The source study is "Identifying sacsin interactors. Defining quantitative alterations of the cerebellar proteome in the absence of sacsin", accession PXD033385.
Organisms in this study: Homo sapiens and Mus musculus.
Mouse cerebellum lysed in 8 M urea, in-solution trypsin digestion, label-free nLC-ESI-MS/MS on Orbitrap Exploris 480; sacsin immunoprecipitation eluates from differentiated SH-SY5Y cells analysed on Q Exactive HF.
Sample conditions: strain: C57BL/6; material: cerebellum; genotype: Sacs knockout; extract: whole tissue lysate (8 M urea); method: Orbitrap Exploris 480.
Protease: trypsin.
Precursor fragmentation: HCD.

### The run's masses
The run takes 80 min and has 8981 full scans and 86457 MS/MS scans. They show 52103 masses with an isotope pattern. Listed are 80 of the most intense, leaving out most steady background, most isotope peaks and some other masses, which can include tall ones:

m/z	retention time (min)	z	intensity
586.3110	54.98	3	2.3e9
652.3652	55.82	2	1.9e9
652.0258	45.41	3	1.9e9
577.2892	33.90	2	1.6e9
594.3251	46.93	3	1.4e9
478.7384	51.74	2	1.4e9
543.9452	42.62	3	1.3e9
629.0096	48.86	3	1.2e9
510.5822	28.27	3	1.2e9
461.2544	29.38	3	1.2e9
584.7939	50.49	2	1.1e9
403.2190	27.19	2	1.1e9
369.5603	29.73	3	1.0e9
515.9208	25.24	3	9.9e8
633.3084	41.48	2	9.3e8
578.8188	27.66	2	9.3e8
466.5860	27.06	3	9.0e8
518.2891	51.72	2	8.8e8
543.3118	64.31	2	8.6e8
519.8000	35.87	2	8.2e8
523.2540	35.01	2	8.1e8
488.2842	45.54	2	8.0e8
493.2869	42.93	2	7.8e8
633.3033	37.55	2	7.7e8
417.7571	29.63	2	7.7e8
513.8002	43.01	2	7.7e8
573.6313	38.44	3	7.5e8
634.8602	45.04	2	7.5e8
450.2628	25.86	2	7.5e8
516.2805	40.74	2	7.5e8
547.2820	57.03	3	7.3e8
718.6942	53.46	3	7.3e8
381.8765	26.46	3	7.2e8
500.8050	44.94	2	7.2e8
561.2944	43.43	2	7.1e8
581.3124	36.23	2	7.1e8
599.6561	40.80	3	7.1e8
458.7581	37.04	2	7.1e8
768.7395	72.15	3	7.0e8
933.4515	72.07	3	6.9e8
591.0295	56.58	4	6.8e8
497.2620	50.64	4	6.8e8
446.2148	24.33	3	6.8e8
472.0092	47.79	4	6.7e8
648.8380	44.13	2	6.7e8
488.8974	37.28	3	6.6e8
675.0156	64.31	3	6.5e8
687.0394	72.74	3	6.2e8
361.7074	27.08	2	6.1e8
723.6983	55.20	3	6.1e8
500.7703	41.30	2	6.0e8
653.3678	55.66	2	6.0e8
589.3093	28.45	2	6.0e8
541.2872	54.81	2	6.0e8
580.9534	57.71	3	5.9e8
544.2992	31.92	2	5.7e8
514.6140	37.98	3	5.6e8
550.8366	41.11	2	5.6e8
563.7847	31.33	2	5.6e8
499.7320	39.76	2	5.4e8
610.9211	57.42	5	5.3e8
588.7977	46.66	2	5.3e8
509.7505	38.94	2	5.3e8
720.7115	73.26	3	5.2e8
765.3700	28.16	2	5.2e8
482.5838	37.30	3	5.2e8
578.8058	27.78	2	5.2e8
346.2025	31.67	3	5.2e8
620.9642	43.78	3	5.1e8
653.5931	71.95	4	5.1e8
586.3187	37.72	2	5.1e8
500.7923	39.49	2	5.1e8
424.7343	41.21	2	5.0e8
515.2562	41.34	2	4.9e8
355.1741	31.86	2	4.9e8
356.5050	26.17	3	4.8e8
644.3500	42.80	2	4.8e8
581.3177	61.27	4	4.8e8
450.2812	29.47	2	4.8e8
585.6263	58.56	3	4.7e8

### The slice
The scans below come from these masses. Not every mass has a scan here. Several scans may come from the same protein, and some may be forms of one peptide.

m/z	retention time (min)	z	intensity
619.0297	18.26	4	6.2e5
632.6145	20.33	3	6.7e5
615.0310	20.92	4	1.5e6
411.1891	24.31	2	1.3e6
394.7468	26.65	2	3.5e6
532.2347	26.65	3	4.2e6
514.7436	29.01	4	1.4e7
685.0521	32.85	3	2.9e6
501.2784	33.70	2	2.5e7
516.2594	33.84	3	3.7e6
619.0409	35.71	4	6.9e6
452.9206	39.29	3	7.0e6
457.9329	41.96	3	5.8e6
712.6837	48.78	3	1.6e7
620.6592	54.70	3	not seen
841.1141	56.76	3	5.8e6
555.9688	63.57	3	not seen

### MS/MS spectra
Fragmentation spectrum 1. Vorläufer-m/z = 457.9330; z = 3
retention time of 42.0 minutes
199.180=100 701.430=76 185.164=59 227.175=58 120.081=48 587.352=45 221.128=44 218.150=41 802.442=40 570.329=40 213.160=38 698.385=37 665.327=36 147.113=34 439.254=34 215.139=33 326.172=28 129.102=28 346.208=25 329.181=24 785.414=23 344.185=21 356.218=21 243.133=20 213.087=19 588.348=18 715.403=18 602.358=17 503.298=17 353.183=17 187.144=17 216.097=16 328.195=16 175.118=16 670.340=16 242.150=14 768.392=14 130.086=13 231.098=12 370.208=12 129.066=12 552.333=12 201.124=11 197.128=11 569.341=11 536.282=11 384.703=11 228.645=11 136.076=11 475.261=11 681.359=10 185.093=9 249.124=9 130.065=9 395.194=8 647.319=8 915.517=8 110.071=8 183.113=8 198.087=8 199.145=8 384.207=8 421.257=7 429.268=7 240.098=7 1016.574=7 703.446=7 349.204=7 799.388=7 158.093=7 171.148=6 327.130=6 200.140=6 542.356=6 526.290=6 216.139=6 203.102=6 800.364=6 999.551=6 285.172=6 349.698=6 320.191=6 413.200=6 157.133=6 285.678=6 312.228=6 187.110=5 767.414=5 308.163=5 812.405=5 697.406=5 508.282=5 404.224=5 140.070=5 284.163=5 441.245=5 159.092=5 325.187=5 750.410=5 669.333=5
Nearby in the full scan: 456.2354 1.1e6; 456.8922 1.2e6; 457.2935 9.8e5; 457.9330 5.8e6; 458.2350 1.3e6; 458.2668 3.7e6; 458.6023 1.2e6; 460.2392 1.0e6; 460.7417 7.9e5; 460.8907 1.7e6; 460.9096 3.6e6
Assignments: 147.113 (y1 +K), 218.150 (y2 +A), 346.208 (y3 +Q), 587.352 (y5 +QL), 715.403 (y6 +Q), 802.442 (y7 +S), 1016.574 (y9 +TL), 227.175 (b2 +II), 356.218 (b3 +E), 129.102 (y1-H2O), 130.086 (y1-NH3), 200.140 (y2-H2O), 201.124 (y2-NH3), 329.181 (y3-NH3), 570.329 (y5-NH3), 698.385 (y6-NH3), 349.698 (y6-NH3 2+), 785.414 (y7-NH3), 999.551 (y9-NH3), 439.254 (b4-H2O), 199.180 (a2), 370.208 (internal QQL), 441.245 (internal QLQA)
Suggested sequence: IIETLSQQLQAK
Confidence in the match: 0.99
Source protein: Prefoldin subunit 2 (Pfdn2, O70591)

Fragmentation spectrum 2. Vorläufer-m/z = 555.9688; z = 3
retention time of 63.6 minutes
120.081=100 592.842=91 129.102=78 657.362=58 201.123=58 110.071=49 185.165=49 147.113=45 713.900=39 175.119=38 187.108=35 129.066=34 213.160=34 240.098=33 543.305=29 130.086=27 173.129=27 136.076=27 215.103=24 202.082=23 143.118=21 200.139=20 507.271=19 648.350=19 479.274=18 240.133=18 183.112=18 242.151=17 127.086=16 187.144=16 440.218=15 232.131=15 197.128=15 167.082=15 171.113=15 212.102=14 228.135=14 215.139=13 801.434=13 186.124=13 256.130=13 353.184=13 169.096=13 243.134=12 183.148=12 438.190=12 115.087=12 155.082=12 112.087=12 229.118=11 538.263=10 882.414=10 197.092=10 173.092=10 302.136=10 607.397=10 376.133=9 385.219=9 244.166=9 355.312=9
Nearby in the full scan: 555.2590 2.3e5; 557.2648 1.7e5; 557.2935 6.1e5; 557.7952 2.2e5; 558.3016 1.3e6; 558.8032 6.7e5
Assignments: 175.119 (y1 +R), 479.274 (y8 2+), 543.305 (y9 2+ +Q), 592.842 (y10 2+ +V), 657.362 (y11 2+ +E), 713.900 (y12 2+ +L), 240.098 (b2 +[Gln->pyro-Glu]-QQ), 353.184 (b3 +L), 648.350 (y11-H2O 2+), 212.102 (a2), 112.087 (R-NH3 immonium)
Suggested sequence: [Gln->pyro-Glu]-QQLEVQRAEAELLR
Confidence in the match: 0.99
Source protein: Homer protein homolog 3 (Homer3, Q99JP6)

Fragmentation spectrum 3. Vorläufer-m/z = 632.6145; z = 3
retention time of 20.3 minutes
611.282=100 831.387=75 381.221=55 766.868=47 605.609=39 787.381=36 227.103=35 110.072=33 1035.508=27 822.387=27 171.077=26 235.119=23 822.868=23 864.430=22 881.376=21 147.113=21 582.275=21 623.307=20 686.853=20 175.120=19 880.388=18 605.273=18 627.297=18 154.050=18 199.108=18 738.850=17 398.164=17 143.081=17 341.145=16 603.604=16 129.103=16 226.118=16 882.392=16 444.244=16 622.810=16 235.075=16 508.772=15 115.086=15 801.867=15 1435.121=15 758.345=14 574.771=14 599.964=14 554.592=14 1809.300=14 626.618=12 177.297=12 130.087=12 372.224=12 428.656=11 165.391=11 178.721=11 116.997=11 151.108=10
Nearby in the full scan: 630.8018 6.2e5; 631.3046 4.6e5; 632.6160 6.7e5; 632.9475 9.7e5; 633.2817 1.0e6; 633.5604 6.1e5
Assignments: 175.120 (y1 +R), 444.244 (y7 2+), 508.772 (y8 2+ +E), 686.853 (y11 2+ +NLE), 766.868 (y12 2+ +C[Carbamidomethyl]), 831.387 (y13 2+ +E), 554.592 (y13 3+), 603.604 (y14 3+ +M[Oxidation]), 235.075 (b2 +SM[Oxidation]), 758.345 (y12-NH3 2+), 822.387 (y13-H2O 2+), 822.868 (y13-NH3 2+), 171.077 (b2-CH4SO), 611.282 (p-CH4SO 3+), 626.618 (p-H2O 3+)
Suggested sequence: SM[Oxidation]EC[Carbamidomethyl]NLEEARAERER
Confidence in the match: 0.90
Source protein: Homer protein homolog 3 (Homer3, Q99JP6)

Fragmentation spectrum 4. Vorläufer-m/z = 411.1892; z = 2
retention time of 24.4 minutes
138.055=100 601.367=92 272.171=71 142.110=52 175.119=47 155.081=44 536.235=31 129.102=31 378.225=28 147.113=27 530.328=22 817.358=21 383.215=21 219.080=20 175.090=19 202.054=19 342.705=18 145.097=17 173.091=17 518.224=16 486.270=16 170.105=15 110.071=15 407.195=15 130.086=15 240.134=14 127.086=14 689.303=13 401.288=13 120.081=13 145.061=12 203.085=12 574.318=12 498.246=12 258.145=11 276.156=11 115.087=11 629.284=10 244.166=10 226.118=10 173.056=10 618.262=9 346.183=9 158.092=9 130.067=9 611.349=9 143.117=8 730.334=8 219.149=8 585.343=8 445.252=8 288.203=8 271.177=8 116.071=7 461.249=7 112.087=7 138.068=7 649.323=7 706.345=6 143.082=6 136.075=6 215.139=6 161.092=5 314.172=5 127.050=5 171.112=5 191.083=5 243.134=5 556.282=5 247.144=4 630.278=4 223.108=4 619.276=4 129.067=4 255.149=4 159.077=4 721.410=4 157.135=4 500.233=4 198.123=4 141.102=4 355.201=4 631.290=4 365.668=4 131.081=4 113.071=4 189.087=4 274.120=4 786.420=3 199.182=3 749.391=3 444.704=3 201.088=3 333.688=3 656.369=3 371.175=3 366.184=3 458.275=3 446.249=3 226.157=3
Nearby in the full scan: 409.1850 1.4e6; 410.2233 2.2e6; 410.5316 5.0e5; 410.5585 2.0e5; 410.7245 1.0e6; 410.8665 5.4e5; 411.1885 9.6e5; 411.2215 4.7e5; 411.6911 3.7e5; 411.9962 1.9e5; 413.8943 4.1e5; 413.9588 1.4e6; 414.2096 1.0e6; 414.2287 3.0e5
Assignments: 147.113 (y1 +K), 276.156 (y2 +E), 407.195 (y3 +M), 536.235 (y4 +E), 649.323 (y5 +L), 706.345 (y6 +G), 173.056 (b2 +DG), 129.102 (y1-H2O), 130.086 (y1-NH3), 518.224 (y4-H2O), 145.061 (a2), 258.145 (a3)
Suggested sequence: DGLEMEK
Confidence in the match: 0.90
Source protein: Translationally-controlled tumor protein (Tpt1, P63028)

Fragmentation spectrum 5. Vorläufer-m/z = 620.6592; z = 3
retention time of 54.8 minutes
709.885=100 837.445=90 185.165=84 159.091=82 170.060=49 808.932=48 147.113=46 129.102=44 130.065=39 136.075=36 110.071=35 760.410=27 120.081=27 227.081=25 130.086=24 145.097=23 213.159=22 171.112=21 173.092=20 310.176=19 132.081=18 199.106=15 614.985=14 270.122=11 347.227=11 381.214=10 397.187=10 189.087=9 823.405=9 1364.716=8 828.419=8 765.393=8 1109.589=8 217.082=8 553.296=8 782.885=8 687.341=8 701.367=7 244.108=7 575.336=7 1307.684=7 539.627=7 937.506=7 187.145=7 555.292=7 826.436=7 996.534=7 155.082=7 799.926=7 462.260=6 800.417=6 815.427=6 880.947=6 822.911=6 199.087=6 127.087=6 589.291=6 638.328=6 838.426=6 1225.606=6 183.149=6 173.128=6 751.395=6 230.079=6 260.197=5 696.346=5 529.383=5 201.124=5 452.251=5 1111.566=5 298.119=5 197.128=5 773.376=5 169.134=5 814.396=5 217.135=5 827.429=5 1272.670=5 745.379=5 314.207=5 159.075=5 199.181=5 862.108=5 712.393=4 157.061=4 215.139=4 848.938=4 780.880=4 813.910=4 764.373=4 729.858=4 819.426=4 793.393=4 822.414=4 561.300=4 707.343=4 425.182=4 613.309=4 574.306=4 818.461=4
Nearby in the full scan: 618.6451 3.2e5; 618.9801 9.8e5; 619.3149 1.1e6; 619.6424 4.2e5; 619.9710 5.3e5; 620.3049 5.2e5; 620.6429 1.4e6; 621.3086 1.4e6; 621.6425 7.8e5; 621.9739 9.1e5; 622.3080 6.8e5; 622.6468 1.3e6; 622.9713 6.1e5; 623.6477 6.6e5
Assignments: 147.113 (y1 +K), 310.176 (y2 +Y), 381.214 (y3 +A), 452.251 (y4 +A), 553.296 (y5 +T), 709.885 (y12 2+), 760.410 (y13 2+ +T), 808.932 (y14 2+ +P), 539.627 (y14 3+), 837.445 (y15 2+ +G), 244.108 (b2 +WG), 1307.684 (b11), 129.102 (y1-H2O), 130.086 (y1-NH3), 701.367 (y12-NH3 2+), 799.926 (y14-H2O 2+), 800.417 (y14-NH3 2+), 589.291 (b10-NH3 2+), 696.346 (b12-NH3 2+), 614.985 (p-NH3 3+), 127.087 (internal GP-CO), 145.097 (internal TA-CO), 155.082 (internal GP), 171.112 (internal PT-CO), 173.092 (internal TA), 187.145 (internal LT-CO), 197.128 (internal LT-H2O), 199.106 (internal PT), 215.139 (internal LT), 136.075 (Y immonium), 159.091 (W immonium)
Suggested sequence: WGPTPERLQELTAAYK
Confidence in the match: 0.99
Source protein: mRNA (2'-O-methyladenosine-N(6)-)-methyltransferase (Pcif1, P59114)

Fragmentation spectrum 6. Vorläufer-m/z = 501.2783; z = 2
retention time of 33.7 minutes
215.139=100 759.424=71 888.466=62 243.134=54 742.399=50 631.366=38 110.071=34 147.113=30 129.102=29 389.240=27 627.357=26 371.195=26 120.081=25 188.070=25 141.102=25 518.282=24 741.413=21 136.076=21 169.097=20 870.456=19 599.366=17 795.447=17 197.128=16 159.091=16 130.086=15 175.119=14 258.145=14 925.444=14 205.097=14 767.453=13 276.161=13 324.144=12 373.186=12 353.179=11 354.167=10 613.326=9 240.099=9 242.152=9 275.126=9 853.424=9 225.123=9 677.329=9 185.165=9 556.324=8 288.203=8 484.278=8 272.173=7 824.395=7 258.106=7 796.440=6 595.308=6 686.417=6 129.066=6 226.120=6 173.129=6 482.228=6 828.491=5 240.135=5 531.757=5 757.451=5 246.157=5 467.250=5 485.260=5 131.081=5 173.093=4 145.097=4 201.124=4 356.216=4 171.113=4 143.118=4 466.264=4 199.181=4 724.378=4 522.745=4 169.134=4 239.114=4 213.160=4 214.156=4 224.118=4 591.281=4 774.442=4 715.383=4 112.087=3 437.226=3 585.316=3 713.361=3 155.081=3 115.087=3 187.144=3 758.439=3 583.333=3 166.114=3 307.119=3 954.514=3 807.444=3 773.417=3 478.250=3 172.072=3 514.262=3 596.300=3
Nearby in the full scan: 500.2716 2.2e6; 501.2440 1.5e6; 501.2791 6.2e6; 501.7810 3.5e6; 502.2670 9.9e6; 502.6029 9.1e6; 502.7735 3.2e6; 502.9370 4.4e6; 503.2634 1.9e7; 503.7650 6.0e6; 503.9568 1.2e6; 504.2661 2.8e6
Assignments: 147.113 (y1 +K), 389.240 (y3 +LE), 518.282 (y4 +E), 631.366 (y5 +L), 759.424 (y6 +Q), 888.466 (y7 +E), 243.134 (b2 +LE), 371.195 (b3 +Q), 484.278 (b4 +L), 129.102 (y1-H2O), 130.086 (y1-NH3), 258.145 (y2-H2O), 741.413 (y6-H2O), 742.399 (y6-NH3), 870.456 (y7-H2O), 225.123 (b2-H2O), 353.179 (b3-H2O), 354.167 (b3-NH3), 466.264 (b4-H2O), 467.250 (b4-NH3), 595.308 (b5-H2O), 215.139 (a2), 214.156 (internal QL-CO), 240.099 (internal EQ-H2O), 242.152 (internal QL), 258.106 (internal EQ), 356.216 (internal LEL), 485.260 (internal LELE)
Suggested sequence: LEQLELEK
Confidence in the match: 0.99
Source protein: Protein FAM107B (Fam107b, Q3TGF2)

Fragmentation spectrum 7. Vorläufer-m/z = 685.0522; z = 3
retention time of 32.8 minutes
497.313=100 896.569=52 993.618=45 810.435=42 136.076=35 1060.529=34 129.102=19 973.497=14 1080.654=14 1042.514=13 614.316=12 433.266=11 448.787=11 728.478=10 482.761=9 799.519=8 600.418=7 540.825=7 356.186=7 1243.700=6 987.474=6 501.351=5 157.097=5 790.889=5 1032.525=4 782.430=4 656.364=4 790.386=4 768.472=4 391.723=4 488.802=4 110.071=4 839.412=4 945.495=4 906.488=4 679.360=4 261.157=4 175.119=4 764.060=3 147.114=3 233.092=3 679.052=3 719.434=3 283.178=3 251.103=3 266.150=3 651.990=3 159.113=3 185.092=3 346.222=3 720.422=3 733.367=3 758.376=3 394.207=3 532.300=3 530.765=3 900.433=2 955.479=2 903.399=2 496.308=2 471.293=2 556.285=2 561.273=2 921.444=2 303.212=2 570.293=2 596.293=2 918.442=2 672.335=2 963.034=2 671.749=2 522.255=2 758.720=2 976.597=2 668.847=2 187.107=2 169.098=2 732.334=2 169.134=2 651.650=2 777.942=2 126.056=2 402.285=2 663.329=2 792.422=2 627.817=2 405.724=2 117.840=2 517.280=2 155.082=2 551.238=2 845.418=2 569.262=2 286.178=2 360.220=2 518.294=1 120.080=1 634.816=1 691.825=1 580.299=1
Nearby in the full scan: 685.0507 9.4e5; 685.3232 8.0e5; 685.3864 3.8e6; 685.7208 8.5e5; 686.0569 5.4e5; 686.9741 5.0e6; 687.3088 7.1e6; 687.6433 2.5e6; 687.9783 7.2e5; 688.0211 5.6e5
Assignments: 147.114 (y1 +K), 303.212 (y2 +R), 402.285 (y3 +V), 501.351 (y4 +V), 600.418 (y5 +V), 728.478 (y6 +Q), 799.519 (y7 +A), 896.569 (y8 +P), 448.787 (y8 2+), 993.618 (y9 +P), 497.313 (y9 2+), 1080.654 (y10 +S), 540.825 (y10 2+), 1243.700 (y11 +Y), 720.422 (y13 2+ +PV), 906.488 (y17 2+), 963.034 (y18 2+ +L), 614.316 (b6), 356.186 (b7 2+ +P), 810.435 (b8 +V), 405.724 (b8 2+), 973.497 (b9 +Y), 1060.529 (b10 +S), 530.765 (b10 2+), 627.817 (b12 2+ +PP), 663.329 (b13 2+ +A), 129.102 (y1-H2O), 976.597 (y9-NH3), 488.802 (y9-NH3 2+), 792.422 (b8-H2O), 955.479 (b9-H2O), 1042.514 (b10-H2O), 522.255 (b10-NH3 2+), 570.293 (b11-H2O 2+), 945.495 (b18-NH3 2+), 679.052 (p-H2O 3+), 155.082 (internal GP), 157.097 (internal SP-CO), 169.098 (internal PA), 185.092 (internal SP), 233.092 (internal YS-H2O), 251.103 (internal YS), 266.150 (internal PPA), 394.207 (internal PPAQ), 136.076 (Y immonium)
Suggested sequence: KLEEGGPVYSPPAQVVVRK
Confidence in the match: 0.99
Source protein: Mitochondrial proton/calcium exchanger protein (Letm1, Q9Z2I0)

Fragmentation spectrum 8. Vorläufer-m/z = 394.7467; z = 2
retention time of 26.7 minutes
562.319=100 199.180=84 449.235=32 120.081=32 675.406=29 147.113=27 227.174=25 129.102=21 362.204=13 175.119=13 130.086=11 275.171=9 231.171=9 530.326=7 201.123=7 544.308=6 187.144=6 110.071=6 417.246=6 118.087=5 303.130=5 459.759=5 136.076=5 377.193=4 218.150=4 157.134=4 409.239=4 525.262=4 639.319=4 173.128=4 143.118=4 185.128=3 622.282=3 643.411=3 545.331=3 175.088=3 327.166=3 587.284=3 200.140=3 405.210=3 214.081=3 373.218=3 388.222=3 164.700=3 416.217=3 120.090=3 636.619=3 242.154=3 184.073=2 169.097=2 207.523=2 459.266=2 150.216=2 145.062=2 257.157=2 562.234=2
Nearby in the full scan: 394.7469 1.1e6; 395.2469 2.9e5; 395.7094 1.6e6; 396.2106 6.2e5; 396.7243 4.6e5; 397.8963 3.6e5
Assignments: 147.113 (y1 +K), 218.150 (y2 +A), 275.171 (y3 +G), 362.204 (y4 +S), 449.235 (y5 +S), 562.319 (y6 +L), 675.406 (y7 +L), 227.174 (b2 +LL), 129.102 (y1-H2O), 130.086 (y1-NH3), 200.140 (y2-H2O), 201.123 (y2-NH3), 544.308 (y6-H2O), 199.180 (a2), 145.062 (internal SG), 303.130 (internal SSGA)
Suggested sequence: LLLSSGAK
Confidence in the match: 0.99
Source protein: Ankyrin repeat domain 29 (Ankrd29, D3YVV3)

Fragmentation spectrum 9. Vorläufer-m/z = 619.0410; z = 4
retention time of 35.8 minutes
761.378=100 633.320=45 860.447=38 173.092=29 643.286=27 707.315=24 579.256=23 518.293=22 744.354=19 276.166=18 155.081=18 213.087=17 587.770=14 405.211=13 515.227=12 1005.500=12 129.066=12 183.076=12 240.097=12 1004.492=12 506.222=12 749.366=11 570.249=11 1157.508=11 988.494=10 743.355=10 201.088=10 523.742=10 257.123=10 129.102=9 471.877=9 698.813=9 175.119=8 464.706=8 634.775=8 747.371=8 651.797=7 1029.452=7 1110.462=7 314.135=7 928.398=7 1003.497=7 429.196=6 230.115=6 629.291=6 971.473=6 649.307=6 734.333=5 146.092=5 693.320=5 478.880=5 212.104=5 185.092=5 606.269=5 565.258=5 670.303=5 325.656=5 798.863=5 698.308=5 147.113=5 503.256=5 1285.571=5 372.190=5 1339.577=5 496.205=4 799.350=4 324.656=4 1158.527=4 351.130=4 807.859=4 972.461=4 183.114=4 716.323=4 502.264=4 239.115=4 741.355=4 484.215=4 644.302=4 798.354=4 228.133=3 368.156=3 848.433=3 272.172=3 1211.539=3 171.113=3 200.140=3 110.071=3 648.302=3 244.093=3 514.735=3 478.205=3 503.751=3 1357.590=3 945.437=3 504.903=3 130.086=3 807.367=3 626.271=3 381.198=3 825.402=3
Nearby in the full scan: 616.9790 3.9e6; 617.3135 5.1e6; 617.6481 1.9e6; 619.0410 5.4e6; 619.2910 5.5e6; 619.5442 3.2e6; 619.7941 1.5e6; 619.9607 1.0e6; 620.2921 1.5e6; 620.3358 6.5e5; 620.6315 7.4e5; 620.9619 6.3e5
Assignments: 175.119 (y1 +R), 276.166 (y2 +T), 405.211 (y3 +E), 518.293 (y4 +L), 633.320 (y5 +D), 761.378 (y6 +Q), 381.198 (y6 2+), 860.447 (y7 +V), 201.088 (b2 +EA), 1357.590 (b12), 744.354 (y6-NH3), 372.190 (y6-H2O 2+), 971.473 (y8-NH3), 183.076 (b2-H2O), 496.205 (b5-H2O), 1110.462 (b10-H2O), 606.269 (b11-H2O 2+), 1339.577 (b12-H2O), 798.354 (b14-H2O 2+), 173.092 (a2), 185.092 (internal PD-CO), 200.140 (internal QV-CO), 212.104 (internal TQ-H2O), 213.087 (internal PD), 228.133 (internal QV), 230.115 (internal TQ), 244.093 (internal QD), 257.123 (internal QQ), 314.135 (internal PDT)
Suggested sequence: EAPDTAEREETQQQVQDLETR
Confidence in the match: 0.99
Source protein: Homer protein homolog 3 (Homer3, Q99JP6)

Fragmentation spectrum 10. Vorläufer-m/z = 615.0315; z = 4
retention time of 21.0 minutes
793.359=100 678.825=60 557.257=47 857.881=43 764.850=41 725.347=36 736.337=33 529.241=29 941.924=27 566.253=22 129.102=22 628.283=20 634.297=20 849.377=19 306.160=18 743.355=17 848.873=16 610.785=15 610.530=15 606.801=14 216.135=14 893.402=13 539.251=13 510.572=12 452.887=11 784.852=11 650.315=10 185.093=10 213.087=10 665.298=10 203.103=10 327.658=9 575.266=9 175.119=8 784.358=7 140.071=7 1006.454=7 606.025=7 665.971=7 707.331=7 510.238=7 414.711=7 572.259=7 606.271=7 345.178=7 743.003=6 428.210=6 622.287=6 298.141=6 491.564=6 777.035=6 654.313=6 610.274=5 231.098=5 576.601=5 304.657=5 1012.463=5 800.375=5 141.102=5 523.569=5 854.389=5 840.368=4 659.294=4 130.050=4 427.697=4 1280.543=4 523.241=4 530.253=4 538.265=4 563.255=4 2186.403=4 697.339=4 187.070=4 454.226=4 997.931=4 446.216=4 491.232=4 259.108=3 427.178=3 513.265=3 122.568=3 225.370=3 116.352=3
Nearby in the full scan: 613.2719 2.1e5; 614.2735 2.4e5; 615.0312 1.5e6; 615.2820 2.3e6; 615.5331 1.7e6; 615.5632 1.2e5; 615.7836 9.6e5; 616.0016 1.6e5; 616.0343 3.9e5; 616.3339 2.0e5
Assignments: 175.119 (y1 +R), 306.160 (y2 +M), 563.255 (y4 +QE), 634.297 (y5 +A), 538.265 (y9 2+), 606.801 (y10 2+ +H), 650.315 (y11 2+ +S), 678.825 (y12 2+ +G), 452.887 (y12 3+), 736.337 (y13 2+ +D), 491.232 (y13 3+), 764.850 (y14 2+ +G), 510.238 (y14 3+), 793.359 (y15 2+ +G), 529.241 (y15 3+), 857.881 (y16 2+ +E), 572.259 (y16 3+), 893.402 (y17 2+ +A), 941.924 (y18 2+ +P), 628.283 (y18 3+), 1006.454 (y19 2+ +E), 743.003 (y21 3+ +SK), 231.098 (b2 +ET), 575.266 (b5 +SKE), 743.355 (b7 +PA), 784.358 (y15-H2O 2+), 784.852 (y15-NH3 2+), 848.873 (y16-H2O 2+), 849.377 (y16-NH3 2+), 997.931 (y19-NH3 2+), 213.087 (b2-H2O), 428.210 (b4-H2O), 557.257 (b5-H2O), 654.313 (b6-H2O), 327.658 (b6-H2O 2+), 725.347 (b7-H2O), 854.389 (b8-H2O), 427.697 (b8-H2O 2+), 203.103 (a2), 610.530 (p-H2O 4+), 187.070 (internal EG), 216.135 (internal SK), 298.141 (internal EPA), 345.178 (internal SKE), 491.564 (y13 3+ M+1), 510.572 (y14 3+ M+1), 610.785 (p-H2O 4+ M+1)
Suggested sequence: ETSKEPAEGGDGSHRLGDAQEMR
Confidence in the match: 0.99
Source protein: Synaptic vesicle membrane protein VAT-1 homolog-like (Vat1l, Q80TB8)

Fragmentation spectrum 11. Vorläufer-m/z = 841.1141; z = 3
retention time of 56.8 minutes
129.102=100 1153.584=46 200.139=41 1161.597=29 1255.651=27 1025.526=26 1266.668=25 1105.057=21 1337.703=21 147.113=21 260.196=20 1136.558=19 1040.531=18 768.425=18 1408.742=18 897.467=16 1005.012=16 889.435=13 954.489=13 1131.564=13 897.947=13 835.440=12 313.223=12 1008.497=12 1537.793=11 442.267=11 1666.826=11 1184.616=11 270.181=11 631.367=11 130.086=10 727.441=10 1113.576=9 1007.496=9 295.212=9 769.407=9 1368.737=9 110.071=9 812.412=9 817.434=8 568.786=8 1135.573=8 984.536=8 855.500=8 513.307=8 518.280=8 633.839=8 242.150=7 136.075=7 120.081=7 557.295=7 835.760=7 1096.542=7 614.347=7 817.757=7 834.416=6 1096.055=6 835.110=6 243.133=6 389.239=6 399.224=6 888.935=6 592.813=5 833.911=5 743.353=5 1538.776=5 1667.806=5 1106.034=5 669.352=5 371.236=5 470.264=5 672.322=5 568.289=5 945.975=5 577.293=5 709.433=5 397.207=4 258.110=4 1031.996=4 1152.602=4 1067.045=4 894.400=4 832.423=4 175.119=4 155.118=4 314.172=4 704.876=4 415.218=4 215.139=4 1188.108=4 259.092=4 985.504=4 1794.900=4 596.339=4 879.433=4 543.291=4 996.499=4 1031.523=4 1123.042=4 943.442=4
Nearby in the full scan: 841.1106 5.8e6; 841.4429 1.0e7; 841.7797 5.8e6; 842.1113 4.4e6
Assignments: 147.113 (y1 +K), 260.196 (y2 +L), 389.239 (y3 +E), 518.280 (y4 +E), 631.367 (y5 +L), 768.425 (y6 +H), 897.467 (y7 +E), 1025.526 (y8 +Q), 1153.584 (y9 +Q), 577.293 (y9 2+), 1266.668 (y10 +I), 633.839 (y10 2+), 1337.703 (y11 +A), 669.352 (y11 2+), 1408.742 (y12 +A), 704.876 (y12 2+), 1537.793 (y13 +E), 1666.826 (y14 +E), 833.911 (y14 2+), 1794.900 (y15 +Q), 897.947 (y15 2+), 954.489 (y16 2+ +L), 1005.012 (y17 2+ +T), 1040.531 (y18 2+ +A), 1105.057 (y19 2+ +E), 1161.597 (y20 2+ +L), 817.434 (y21 3+ +K), 200.139 (b2 +AK), 313.223 (b3 +L), 442.267 (b4 +E), 513.307 (b5 +A), 614.347 (b6 +T), 727.441 (b7 +L), 855.500 (b8 +Q), 984.536 (b9 +E), 1113.576 (b10 +E), 557.295 (b10 2+), 1184.616 (b11 +A), 592.813 (b11 2+), 1255.651 (b12 +A), 1368.737 (b13 +I), 945.975 (b17 2+), 1067.045 (b19 2+ +LE), 1131.564 (b20 2+ +E), 1188.108 (b21 2+ +L), 129.102 (y1-H2O), 130.086 (y1-NH3), 1008.497 (y8-NH3), 1135.573 (y9-H2O), 1136.558 (y9-NH3), 568.289 (y9-H2O 2+), 568.786 (y9-NH3 2+), 888.935 (y15-H2O 2+), 889.435 (y15-NH3 2+), 996.499 (y17-NH3 2+), 1031.523 (y18-H2O 2+), 1096.055 (y19-H2O 2+), 295.212 (b3-H2O), 596.339 (b6-H2O), 1096.542 (b10-NH3), 1123.042 (b20-NH3 2+), 835.110 (p-H2O 3+), 835.440 (p-NH3 3+), 215.139 (internal TL), 242.150 (internal LQ), 243.133 (internal LE), 258.110 (internal QE), 259.092 (internal EE), 314.172 (internal LEA), 415.218 (internal LEAT), 110.071 (H immonium), 834.416 (y14 2+ M+1)
Suggested sequence: AKLEATLQEEAAIQQEHLEELK
Confidence in the match: 0.90
Source protein: Mitochondrial proton/calcium exchanger protein (Letm1, Q9Z2I0)

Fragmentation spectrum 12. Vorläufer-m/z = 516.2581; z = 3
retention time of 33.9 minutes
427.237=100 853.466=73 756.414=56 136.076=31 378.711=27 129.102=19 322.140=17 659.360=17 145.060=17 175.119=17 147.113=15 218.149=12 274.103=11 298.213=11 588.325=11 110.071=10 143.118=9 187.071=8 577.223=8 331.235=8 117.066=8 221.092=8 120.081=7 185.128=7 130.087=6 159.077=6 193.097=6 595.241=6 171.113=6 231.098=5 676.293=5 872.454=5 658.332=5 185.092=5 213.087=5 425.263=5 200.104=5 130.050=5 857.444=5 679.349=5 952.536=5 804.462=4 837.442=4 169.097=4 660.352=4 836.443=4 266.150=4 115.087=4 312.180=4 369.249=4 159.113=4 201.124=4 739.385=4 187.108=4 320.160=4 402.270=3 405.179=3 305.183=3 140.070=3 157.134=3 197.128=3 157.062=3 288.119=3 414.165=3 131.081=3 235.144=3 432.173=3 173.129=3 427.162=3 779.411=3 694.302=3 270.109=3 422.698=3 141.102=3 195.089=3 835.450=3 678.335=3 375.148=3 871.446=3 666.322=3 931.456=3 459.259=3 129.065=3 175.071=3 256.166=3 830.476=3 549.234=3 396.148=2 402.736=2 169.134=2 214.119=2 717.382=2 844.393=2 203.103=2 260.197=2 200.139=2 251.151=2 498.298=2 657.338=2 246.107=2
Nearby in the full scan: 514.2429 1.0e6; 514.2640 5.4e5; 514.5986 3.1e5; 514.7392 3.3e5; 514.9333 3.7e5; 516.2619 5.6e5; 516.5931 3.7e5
Assignments: 175.119 (y1 +R), 312.180 (y2 +H), 425.263 (y3 +L), 588.325 (y4 +Y), 659.360 (y5 +A), 756.414 (y6 +P), 378.711 (y6 2+), 853.466 (y7 +P), 427.237 (y7 2+), 952.536 (y8 +V), 145.060 (b2 +SG), 274.103 (b3 +E), 375.148 (b4 +T), 432.173 (b5 +G), 595.241 (b6 +Y), 694.302 (b7 +V), 739.385 (y6-NH3), 836.443 (y7-NH3), 414.165 (b5-H2O), 577.223 (b6-H2O), 676.293 (b7-H2O), 117.066 (a2), 246.107 (a3), 131.081 (internal TG-CO), 141.102 (internal PA-CO), 159.077 (internal TG), 169.097 (internal PA), 169.134 (internal VP-CO), 187.071 (internal GE), 193.097 (internal GY-CO), 197.128 (internal VP), 203.103 (internal ET-CO), 213.087 (internal ET-H2O), 221.092 (internal GY), 231.098 (internal ET), 251.151 (internal LH), 266.150 (internal PPA), 270.109 (internal GET-H2O), 288.119 (internal GET), 320.160 (internal GYV), 322.140 (internal TGY), 110.071 (H immonium), 136.076 (Y immonium), 837.442 (y7-NH3 M+1)
Suggested sequence: SGETGYVPPAYLHR
Confidence in the match: 0.99
Source protein: NCK-interacting protein with SH3 domain (Nckipsd, Q9ESJ4)

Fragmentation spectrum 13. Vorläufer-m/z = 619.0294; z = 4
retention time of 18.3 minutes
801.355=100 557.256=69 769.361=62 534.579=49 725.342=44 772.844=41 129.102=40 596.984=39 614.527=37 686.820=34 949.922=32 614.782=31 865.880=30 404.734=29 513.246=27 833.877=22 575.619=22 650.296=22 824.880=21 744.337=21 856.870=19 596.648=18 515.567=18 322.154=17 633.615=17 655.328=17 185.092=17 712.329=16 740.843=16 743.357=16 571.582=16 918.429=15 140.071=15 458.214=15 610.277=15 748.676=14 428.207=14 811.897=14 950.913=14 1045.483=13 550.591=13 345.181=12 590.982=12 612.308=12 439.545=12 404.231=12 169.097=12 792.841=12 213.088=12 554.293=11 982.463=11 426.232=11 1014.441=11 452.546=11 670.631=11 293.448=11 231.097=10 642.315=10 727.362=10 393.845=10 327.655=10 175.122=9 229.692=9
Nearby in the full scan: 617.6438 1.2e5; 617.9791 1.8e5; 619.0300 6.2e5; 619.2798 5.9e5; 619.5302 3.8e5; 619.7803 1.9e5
Relative to scan 10, this peptide measures about 15.99 Da heavier. Shared peaks include that scan's b2 and b7. Moved by the same mass, divided by the ion's charge: scan 10's y2 to 322.154, y5 to 650.296, y12 2+ to 686.820, y12 3+ to 458.214, y13 2+ to 744.337.
Assignments: 322.154 (y2 +M[Oxidation]R), 650.296 (y5 +AQE), 686.820 (y12 2+), 458.214 (y12 3+), 744.337 (y13 2+ +D), 772.844 (y14 2+ +G), 515.567 (y14 3+), 801.355 (y15 2+ +G), 534.579 (y15 3+), 865.880 (y16 2+ +E), 949.922 (y18 2+ +PA), 633.615 (y18 3+), 1014.441 (y19 2+ +E), 231.097 (b2 +ET), 743.357 (b7), 740.843 (y14-CH4SO 2+), 769.361 (y15-CH4SO 2+), 792.841 (y15-NH3 2+), 833.877 (y16-CH4SO 2+), 856.870 (y16-H2O 2+), 213.088 (b2-H2O), 428.207 (b4-H2O), 557.256 (b5-H2O), 327.655 (b6-H2O 2+), 725.342 (b7-H2O), 614.527 (p-H2O 4+), 169.097 (internal PA), 426.232 (internal KEPA), 614.782 (p-H2O 4+ M+1)
Suggested sequence: ETSKEPAEGGDGSHRLGDAQEM[Oxidation]R
Confidence in the match: 0.99
Source protein: Synaptic vesicle membrane protein VAT-1 homolog-like (Vat1l, Q80TB8)

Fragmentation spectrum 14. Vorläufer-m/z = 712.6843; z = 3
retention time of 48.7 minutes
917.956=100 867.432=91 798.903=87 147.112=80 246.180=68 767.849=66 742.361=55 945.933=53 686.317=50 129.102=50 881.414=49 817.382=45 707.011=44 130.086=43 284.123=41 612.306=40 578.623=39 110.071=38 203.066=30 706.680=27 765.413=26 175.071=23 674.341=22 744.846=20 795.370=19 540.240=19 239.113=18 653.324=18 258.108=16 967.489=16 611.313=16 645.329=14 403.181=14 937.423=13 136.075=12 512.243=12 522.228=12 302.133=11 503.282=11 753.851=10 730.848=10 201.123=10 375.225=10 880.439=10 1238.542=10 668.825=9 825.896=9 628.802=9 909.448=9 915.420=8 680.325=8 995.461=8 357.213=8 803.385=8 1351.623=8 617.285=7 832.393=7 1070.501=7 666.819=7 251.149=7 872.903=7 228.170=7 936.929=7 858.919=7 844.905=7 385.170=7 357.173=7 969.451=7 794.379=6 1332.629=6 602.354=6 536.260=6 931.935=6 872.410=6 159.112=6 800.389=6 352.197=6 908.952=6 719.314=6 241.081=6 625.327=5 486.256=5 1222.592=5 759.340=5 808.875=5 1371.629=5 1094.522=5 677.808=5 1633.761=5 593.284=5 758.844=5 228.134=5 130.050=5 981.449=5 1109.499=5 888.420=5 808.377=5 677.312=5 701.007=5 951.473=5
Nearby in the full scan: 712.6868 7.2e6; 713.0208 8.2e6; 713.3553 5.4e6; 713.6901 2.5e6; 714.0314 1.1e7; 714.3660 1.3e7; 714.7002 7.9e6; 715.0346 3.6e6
Assignments: 147.112 (y1 +K), 246.180 (y2 +V), 375.225 (y3 +E), 503.282 (y4 +Q), 602.354 (y5 +V), 765.413 (y6 +Y), 880.439 (y7 +D), 951.473 (y8 +A), 611.313 (y10 2+ +RN), 668.825 (y11 2+ +D), 742.361 (y12 2+ +F), 798.903 (y13 2+ +L), 867.432 (y14 2+ +H), 917.956 (y15 2+ +T), 612.306 (y15 3+), 967.489 (y16 2+ +V), 645.329 (y16 3+), 674.341 (y17 3+ +S), 203.066 (b2 +DS), 302.133 (b3 +V), 403.181 (b4 +T), 540.240 (b5 +H), 653.324 (b6 +L), 800.389 (b7 +F), 915.420 (b8 +D), 536.260 (b9 2+ +R), 593.284 (b10 2+ +N), 628.802 (b11 2+ +A), 1371.629 (b12 +D), 686.317 (b12 2+), 767.849 (b13 2+ +Y), 1633.761 (b14 +V), 817.382 (b14 2+), 881.414 (b15 2+ +Q), 945.933 (b16 2+ +E), 995.461 (b17 2+ +V), 129.102 (y1-H2O), 130.086 (y1-NH3), 228.170 (y2-H2O), 357.213 (y3-H2O), 486.256 (y4-NH3), 858.919 (y14-NH3 2+), 908.952 (y15-H2O 2+), 909.448 (y15-NH3 2+), 284.123 (b3-H2O), 385.170 (b4-H2O), 522.228 (b5-H2O), 677.312 (b12-H2O 2+), 677.808 (b12-NH3 2+), 758.844 (b13-H2O 2+), 759.340 (b13-NH3 2+), 808.377 (b14-H2O 2+), 808.875 (b14-NH3 2+), 872.410 (b15-H2O 2+), 872.903 (b15-NH3 2+), 936.929 (b16-H2O 2+), 937.423 (b16-NH3 2+), 175.071 (a2), 512.243 (a5), 625.327 (a6), 706.680 (p-H2O 3+), 707.011 (p-NH3 3+), 201.123 (internal VT), 228.134 (internal VQ), 239.113 (internal TH), 251.149 (internal HL), 258.108 (internal QE), 352.197 (internal THL), 357.173 (internal VQE), 110.071 (H immonium), 136.075 (Y immonium)
Suggested sequence: DSVTHLFDRNADYVQEVK
Confidence in the match: 0.99
Source protein: Synaptic vesicle membrane protein VAT-1 homolog-like (Vat1l, Q80TB8)

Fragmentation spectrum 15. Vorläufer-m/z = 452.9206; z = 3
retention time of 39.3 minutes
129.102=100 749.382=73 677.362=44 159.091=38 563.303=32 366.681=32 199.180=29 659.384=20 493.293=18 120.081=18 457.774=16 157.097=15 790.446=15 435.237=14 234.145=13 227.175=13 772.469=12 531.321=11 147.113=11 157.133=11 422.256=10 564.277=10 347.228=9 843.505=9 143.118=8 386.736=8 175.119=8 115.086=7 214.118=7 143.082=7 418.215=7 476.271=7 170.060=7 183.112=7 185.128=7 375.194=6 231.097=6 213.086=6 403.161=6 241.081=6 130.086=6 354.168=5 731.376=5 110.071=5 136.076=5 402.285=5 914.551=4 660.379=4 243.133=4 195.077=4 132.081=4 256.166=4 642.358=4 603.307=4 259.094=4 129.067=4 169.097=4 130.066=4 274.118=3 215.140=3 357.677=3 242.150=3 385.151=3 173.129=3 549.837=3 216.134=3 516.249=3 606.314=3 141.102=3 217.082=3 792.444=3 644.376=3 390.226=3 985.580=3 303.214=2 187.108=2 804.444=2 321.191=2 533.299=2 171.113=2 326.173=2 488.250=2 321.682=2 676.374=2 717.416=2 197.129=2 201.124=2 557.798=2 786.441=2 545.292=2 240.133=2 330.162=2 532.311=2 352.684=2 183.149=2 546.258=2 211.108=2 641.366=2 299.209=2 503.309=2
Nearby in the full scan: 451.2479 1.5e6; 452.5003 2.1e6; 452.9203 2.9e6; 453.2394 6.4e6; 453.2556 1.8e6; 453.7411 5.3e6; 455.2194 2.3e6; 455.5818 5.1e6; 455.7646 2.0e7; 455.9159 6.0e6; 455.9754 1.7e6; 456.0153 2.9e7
Assignments: 147.113 (y1 +K), 303.214 (y2 +R), 402.285 (y3 +V), 531.321 (y4 +E), 659.384 (y5 +Q), 772.469 (y6 +L), 386.736 (y6 2+), 843.505 (y7 +A), 422.256 (y7 2+), 914.551 (y8 +A), 457.774 (y8 2+), 985.580 (y9 +A), 493.293 (y9 2+), 549.837 (y10 2+ +L), 259.094 (b2 +EE), 129.102 (y1-H2O), 130.086 (y1-NH3), 641.366 (y5-H2O), 642.358 (y5-NH3), 321.191 (y5-H2O 2+), 321.682 (y5-NH3 2+), 241.081 (b2-H2O), 354.168 (b3-H2O), 231.097 (a2)
Suggested sequence: EELAAALQEVRK
Confidence in the match: 0.99
Source protein: Catenin alpha-3 (Ctnna3, Q65CL1)

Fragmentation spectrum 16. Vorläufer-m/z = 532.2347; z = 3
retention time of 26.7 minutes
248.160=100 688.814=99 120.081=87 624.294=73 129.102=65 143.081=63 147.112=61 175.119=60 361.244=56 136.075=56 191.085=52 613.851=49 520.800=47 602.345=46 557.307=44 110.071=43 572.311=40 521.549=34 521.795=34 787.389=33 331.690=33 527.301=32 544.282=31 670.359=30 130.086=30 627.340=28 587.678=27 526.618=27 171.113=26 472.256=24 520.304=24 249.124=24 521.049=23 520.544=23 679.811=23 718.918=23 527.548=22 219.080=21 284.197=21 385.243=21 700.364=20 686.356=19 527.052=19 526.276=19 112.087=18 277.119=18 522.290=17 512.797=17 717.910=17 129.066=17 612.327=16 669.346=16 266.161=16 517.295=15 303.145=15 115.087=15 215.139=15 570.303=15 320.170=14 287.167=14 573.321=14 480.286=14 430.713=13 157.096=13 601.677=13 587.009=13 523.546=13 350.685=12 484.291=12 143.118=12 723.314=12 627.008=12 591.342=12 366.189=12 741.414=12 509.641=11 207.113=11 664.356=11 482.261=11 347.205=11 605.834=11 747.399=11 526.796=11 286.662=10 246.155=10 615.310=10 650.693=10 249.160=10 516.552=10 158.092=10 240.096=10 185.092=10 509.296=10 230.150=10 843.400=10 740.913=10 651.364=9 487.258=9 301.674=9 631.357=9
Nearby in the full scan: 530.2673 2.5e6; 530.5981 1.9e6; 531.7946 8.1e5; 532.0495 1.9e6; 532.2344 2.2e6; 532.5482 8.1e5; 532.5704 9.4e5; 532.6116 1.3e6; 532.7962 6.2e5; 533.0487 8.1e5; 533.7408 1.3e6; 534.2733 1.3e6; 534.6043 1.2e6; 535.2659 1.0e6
Assignments: 175.119 (y1 +R), 602.345 (y5), 301.674 (y5 2+), 366.189 (y6 2+ +E), 430.713 (y7 2+ +E), 487.258 (y8 2+ +L), 544.282 (y9 2+ +N), 624.294 (y10 2+ +C[Carbamidomethyl]), 688.814 (y11 2+ +E), 219.080 (b2 +SM), 158.092 (y1-NH3), 843.400 (y7-NH3), 679.811 (y11-H2O 2+), 191.085 (a2), 112.087 (R-NH3 immonium)
Suggested sequence: SMEC[Carbamidomethyl]NLEEARAER
Confidence in the match: 0.99
Source protein: Homer protein homolog 3 (Homer3, Q99JP6)

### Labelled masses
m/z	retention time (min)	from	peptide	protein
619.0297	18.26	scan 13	ETSKEPAEGGDGSHRLGDAQEM[Oxidation]R	Vat1l
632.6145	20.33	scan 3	SM[Oxidation]EC[Carbamidomethyl]NLEEARAERER	Homer3
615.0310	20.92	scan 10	ETSKEPAEGGDGSHRLGDAQEMR	Vat1l
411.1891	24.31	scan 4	DGLEMEK	Tpt1
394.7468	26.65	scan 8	LLLSSGAK	Ankrd29
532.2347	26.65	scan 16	SMEC[Carbamidomethyl]NLEEARAER	Homer3
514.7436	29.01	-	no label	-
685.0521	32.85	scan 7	KLEEGGPVYSPPAQVVVRK	Letm1
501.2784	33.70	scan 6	LEQLELEK	Fam107b
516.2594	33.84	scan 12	SGETGYVPPAYLHR	Nckipsd
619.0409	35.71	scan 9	EAPDTAEREETQQQVQDLETR	Homer3
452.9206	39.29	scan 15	EELAAALQEVRK	Ctnna3
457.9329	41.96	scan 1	IIETLSQQLQAK	Pfdn2
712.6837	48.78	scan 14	DSVTHLFDRNADYVQEVK	Vat1l
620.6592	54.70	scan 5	WGPTPERLQELTAAYK	Pcif1
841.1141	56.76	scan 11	AKLEATLQEEAAIQQEHLEELK	Letm1
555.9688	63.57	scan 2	[Gln->pyro-Glu]-QQLEVQRAEAELLR	Homer3

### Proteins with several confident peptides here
- Scans 2, 3, 9 and 16: 4 peptides of Homer protein homolog 3 (Homer3, Q99JP6). These scans cover residues 215-228, 278-298 and 308-322 of its 356 residues.
- Scans 7 and 11: 2 peptides of Mitochondrial proton/calcium exchanger protein (Letm1, Q9Z2I0). These scans cover residues 132-150 and 463-484 of its 738 residues.
- Scans 10, 13 and 14: 2 peptides of Synaptic vesicle membrane protein VAT-1 homolog-like (Vat1l, Q80TB8). These scans cover residues 19-41 and 221-238 of its 417 residues.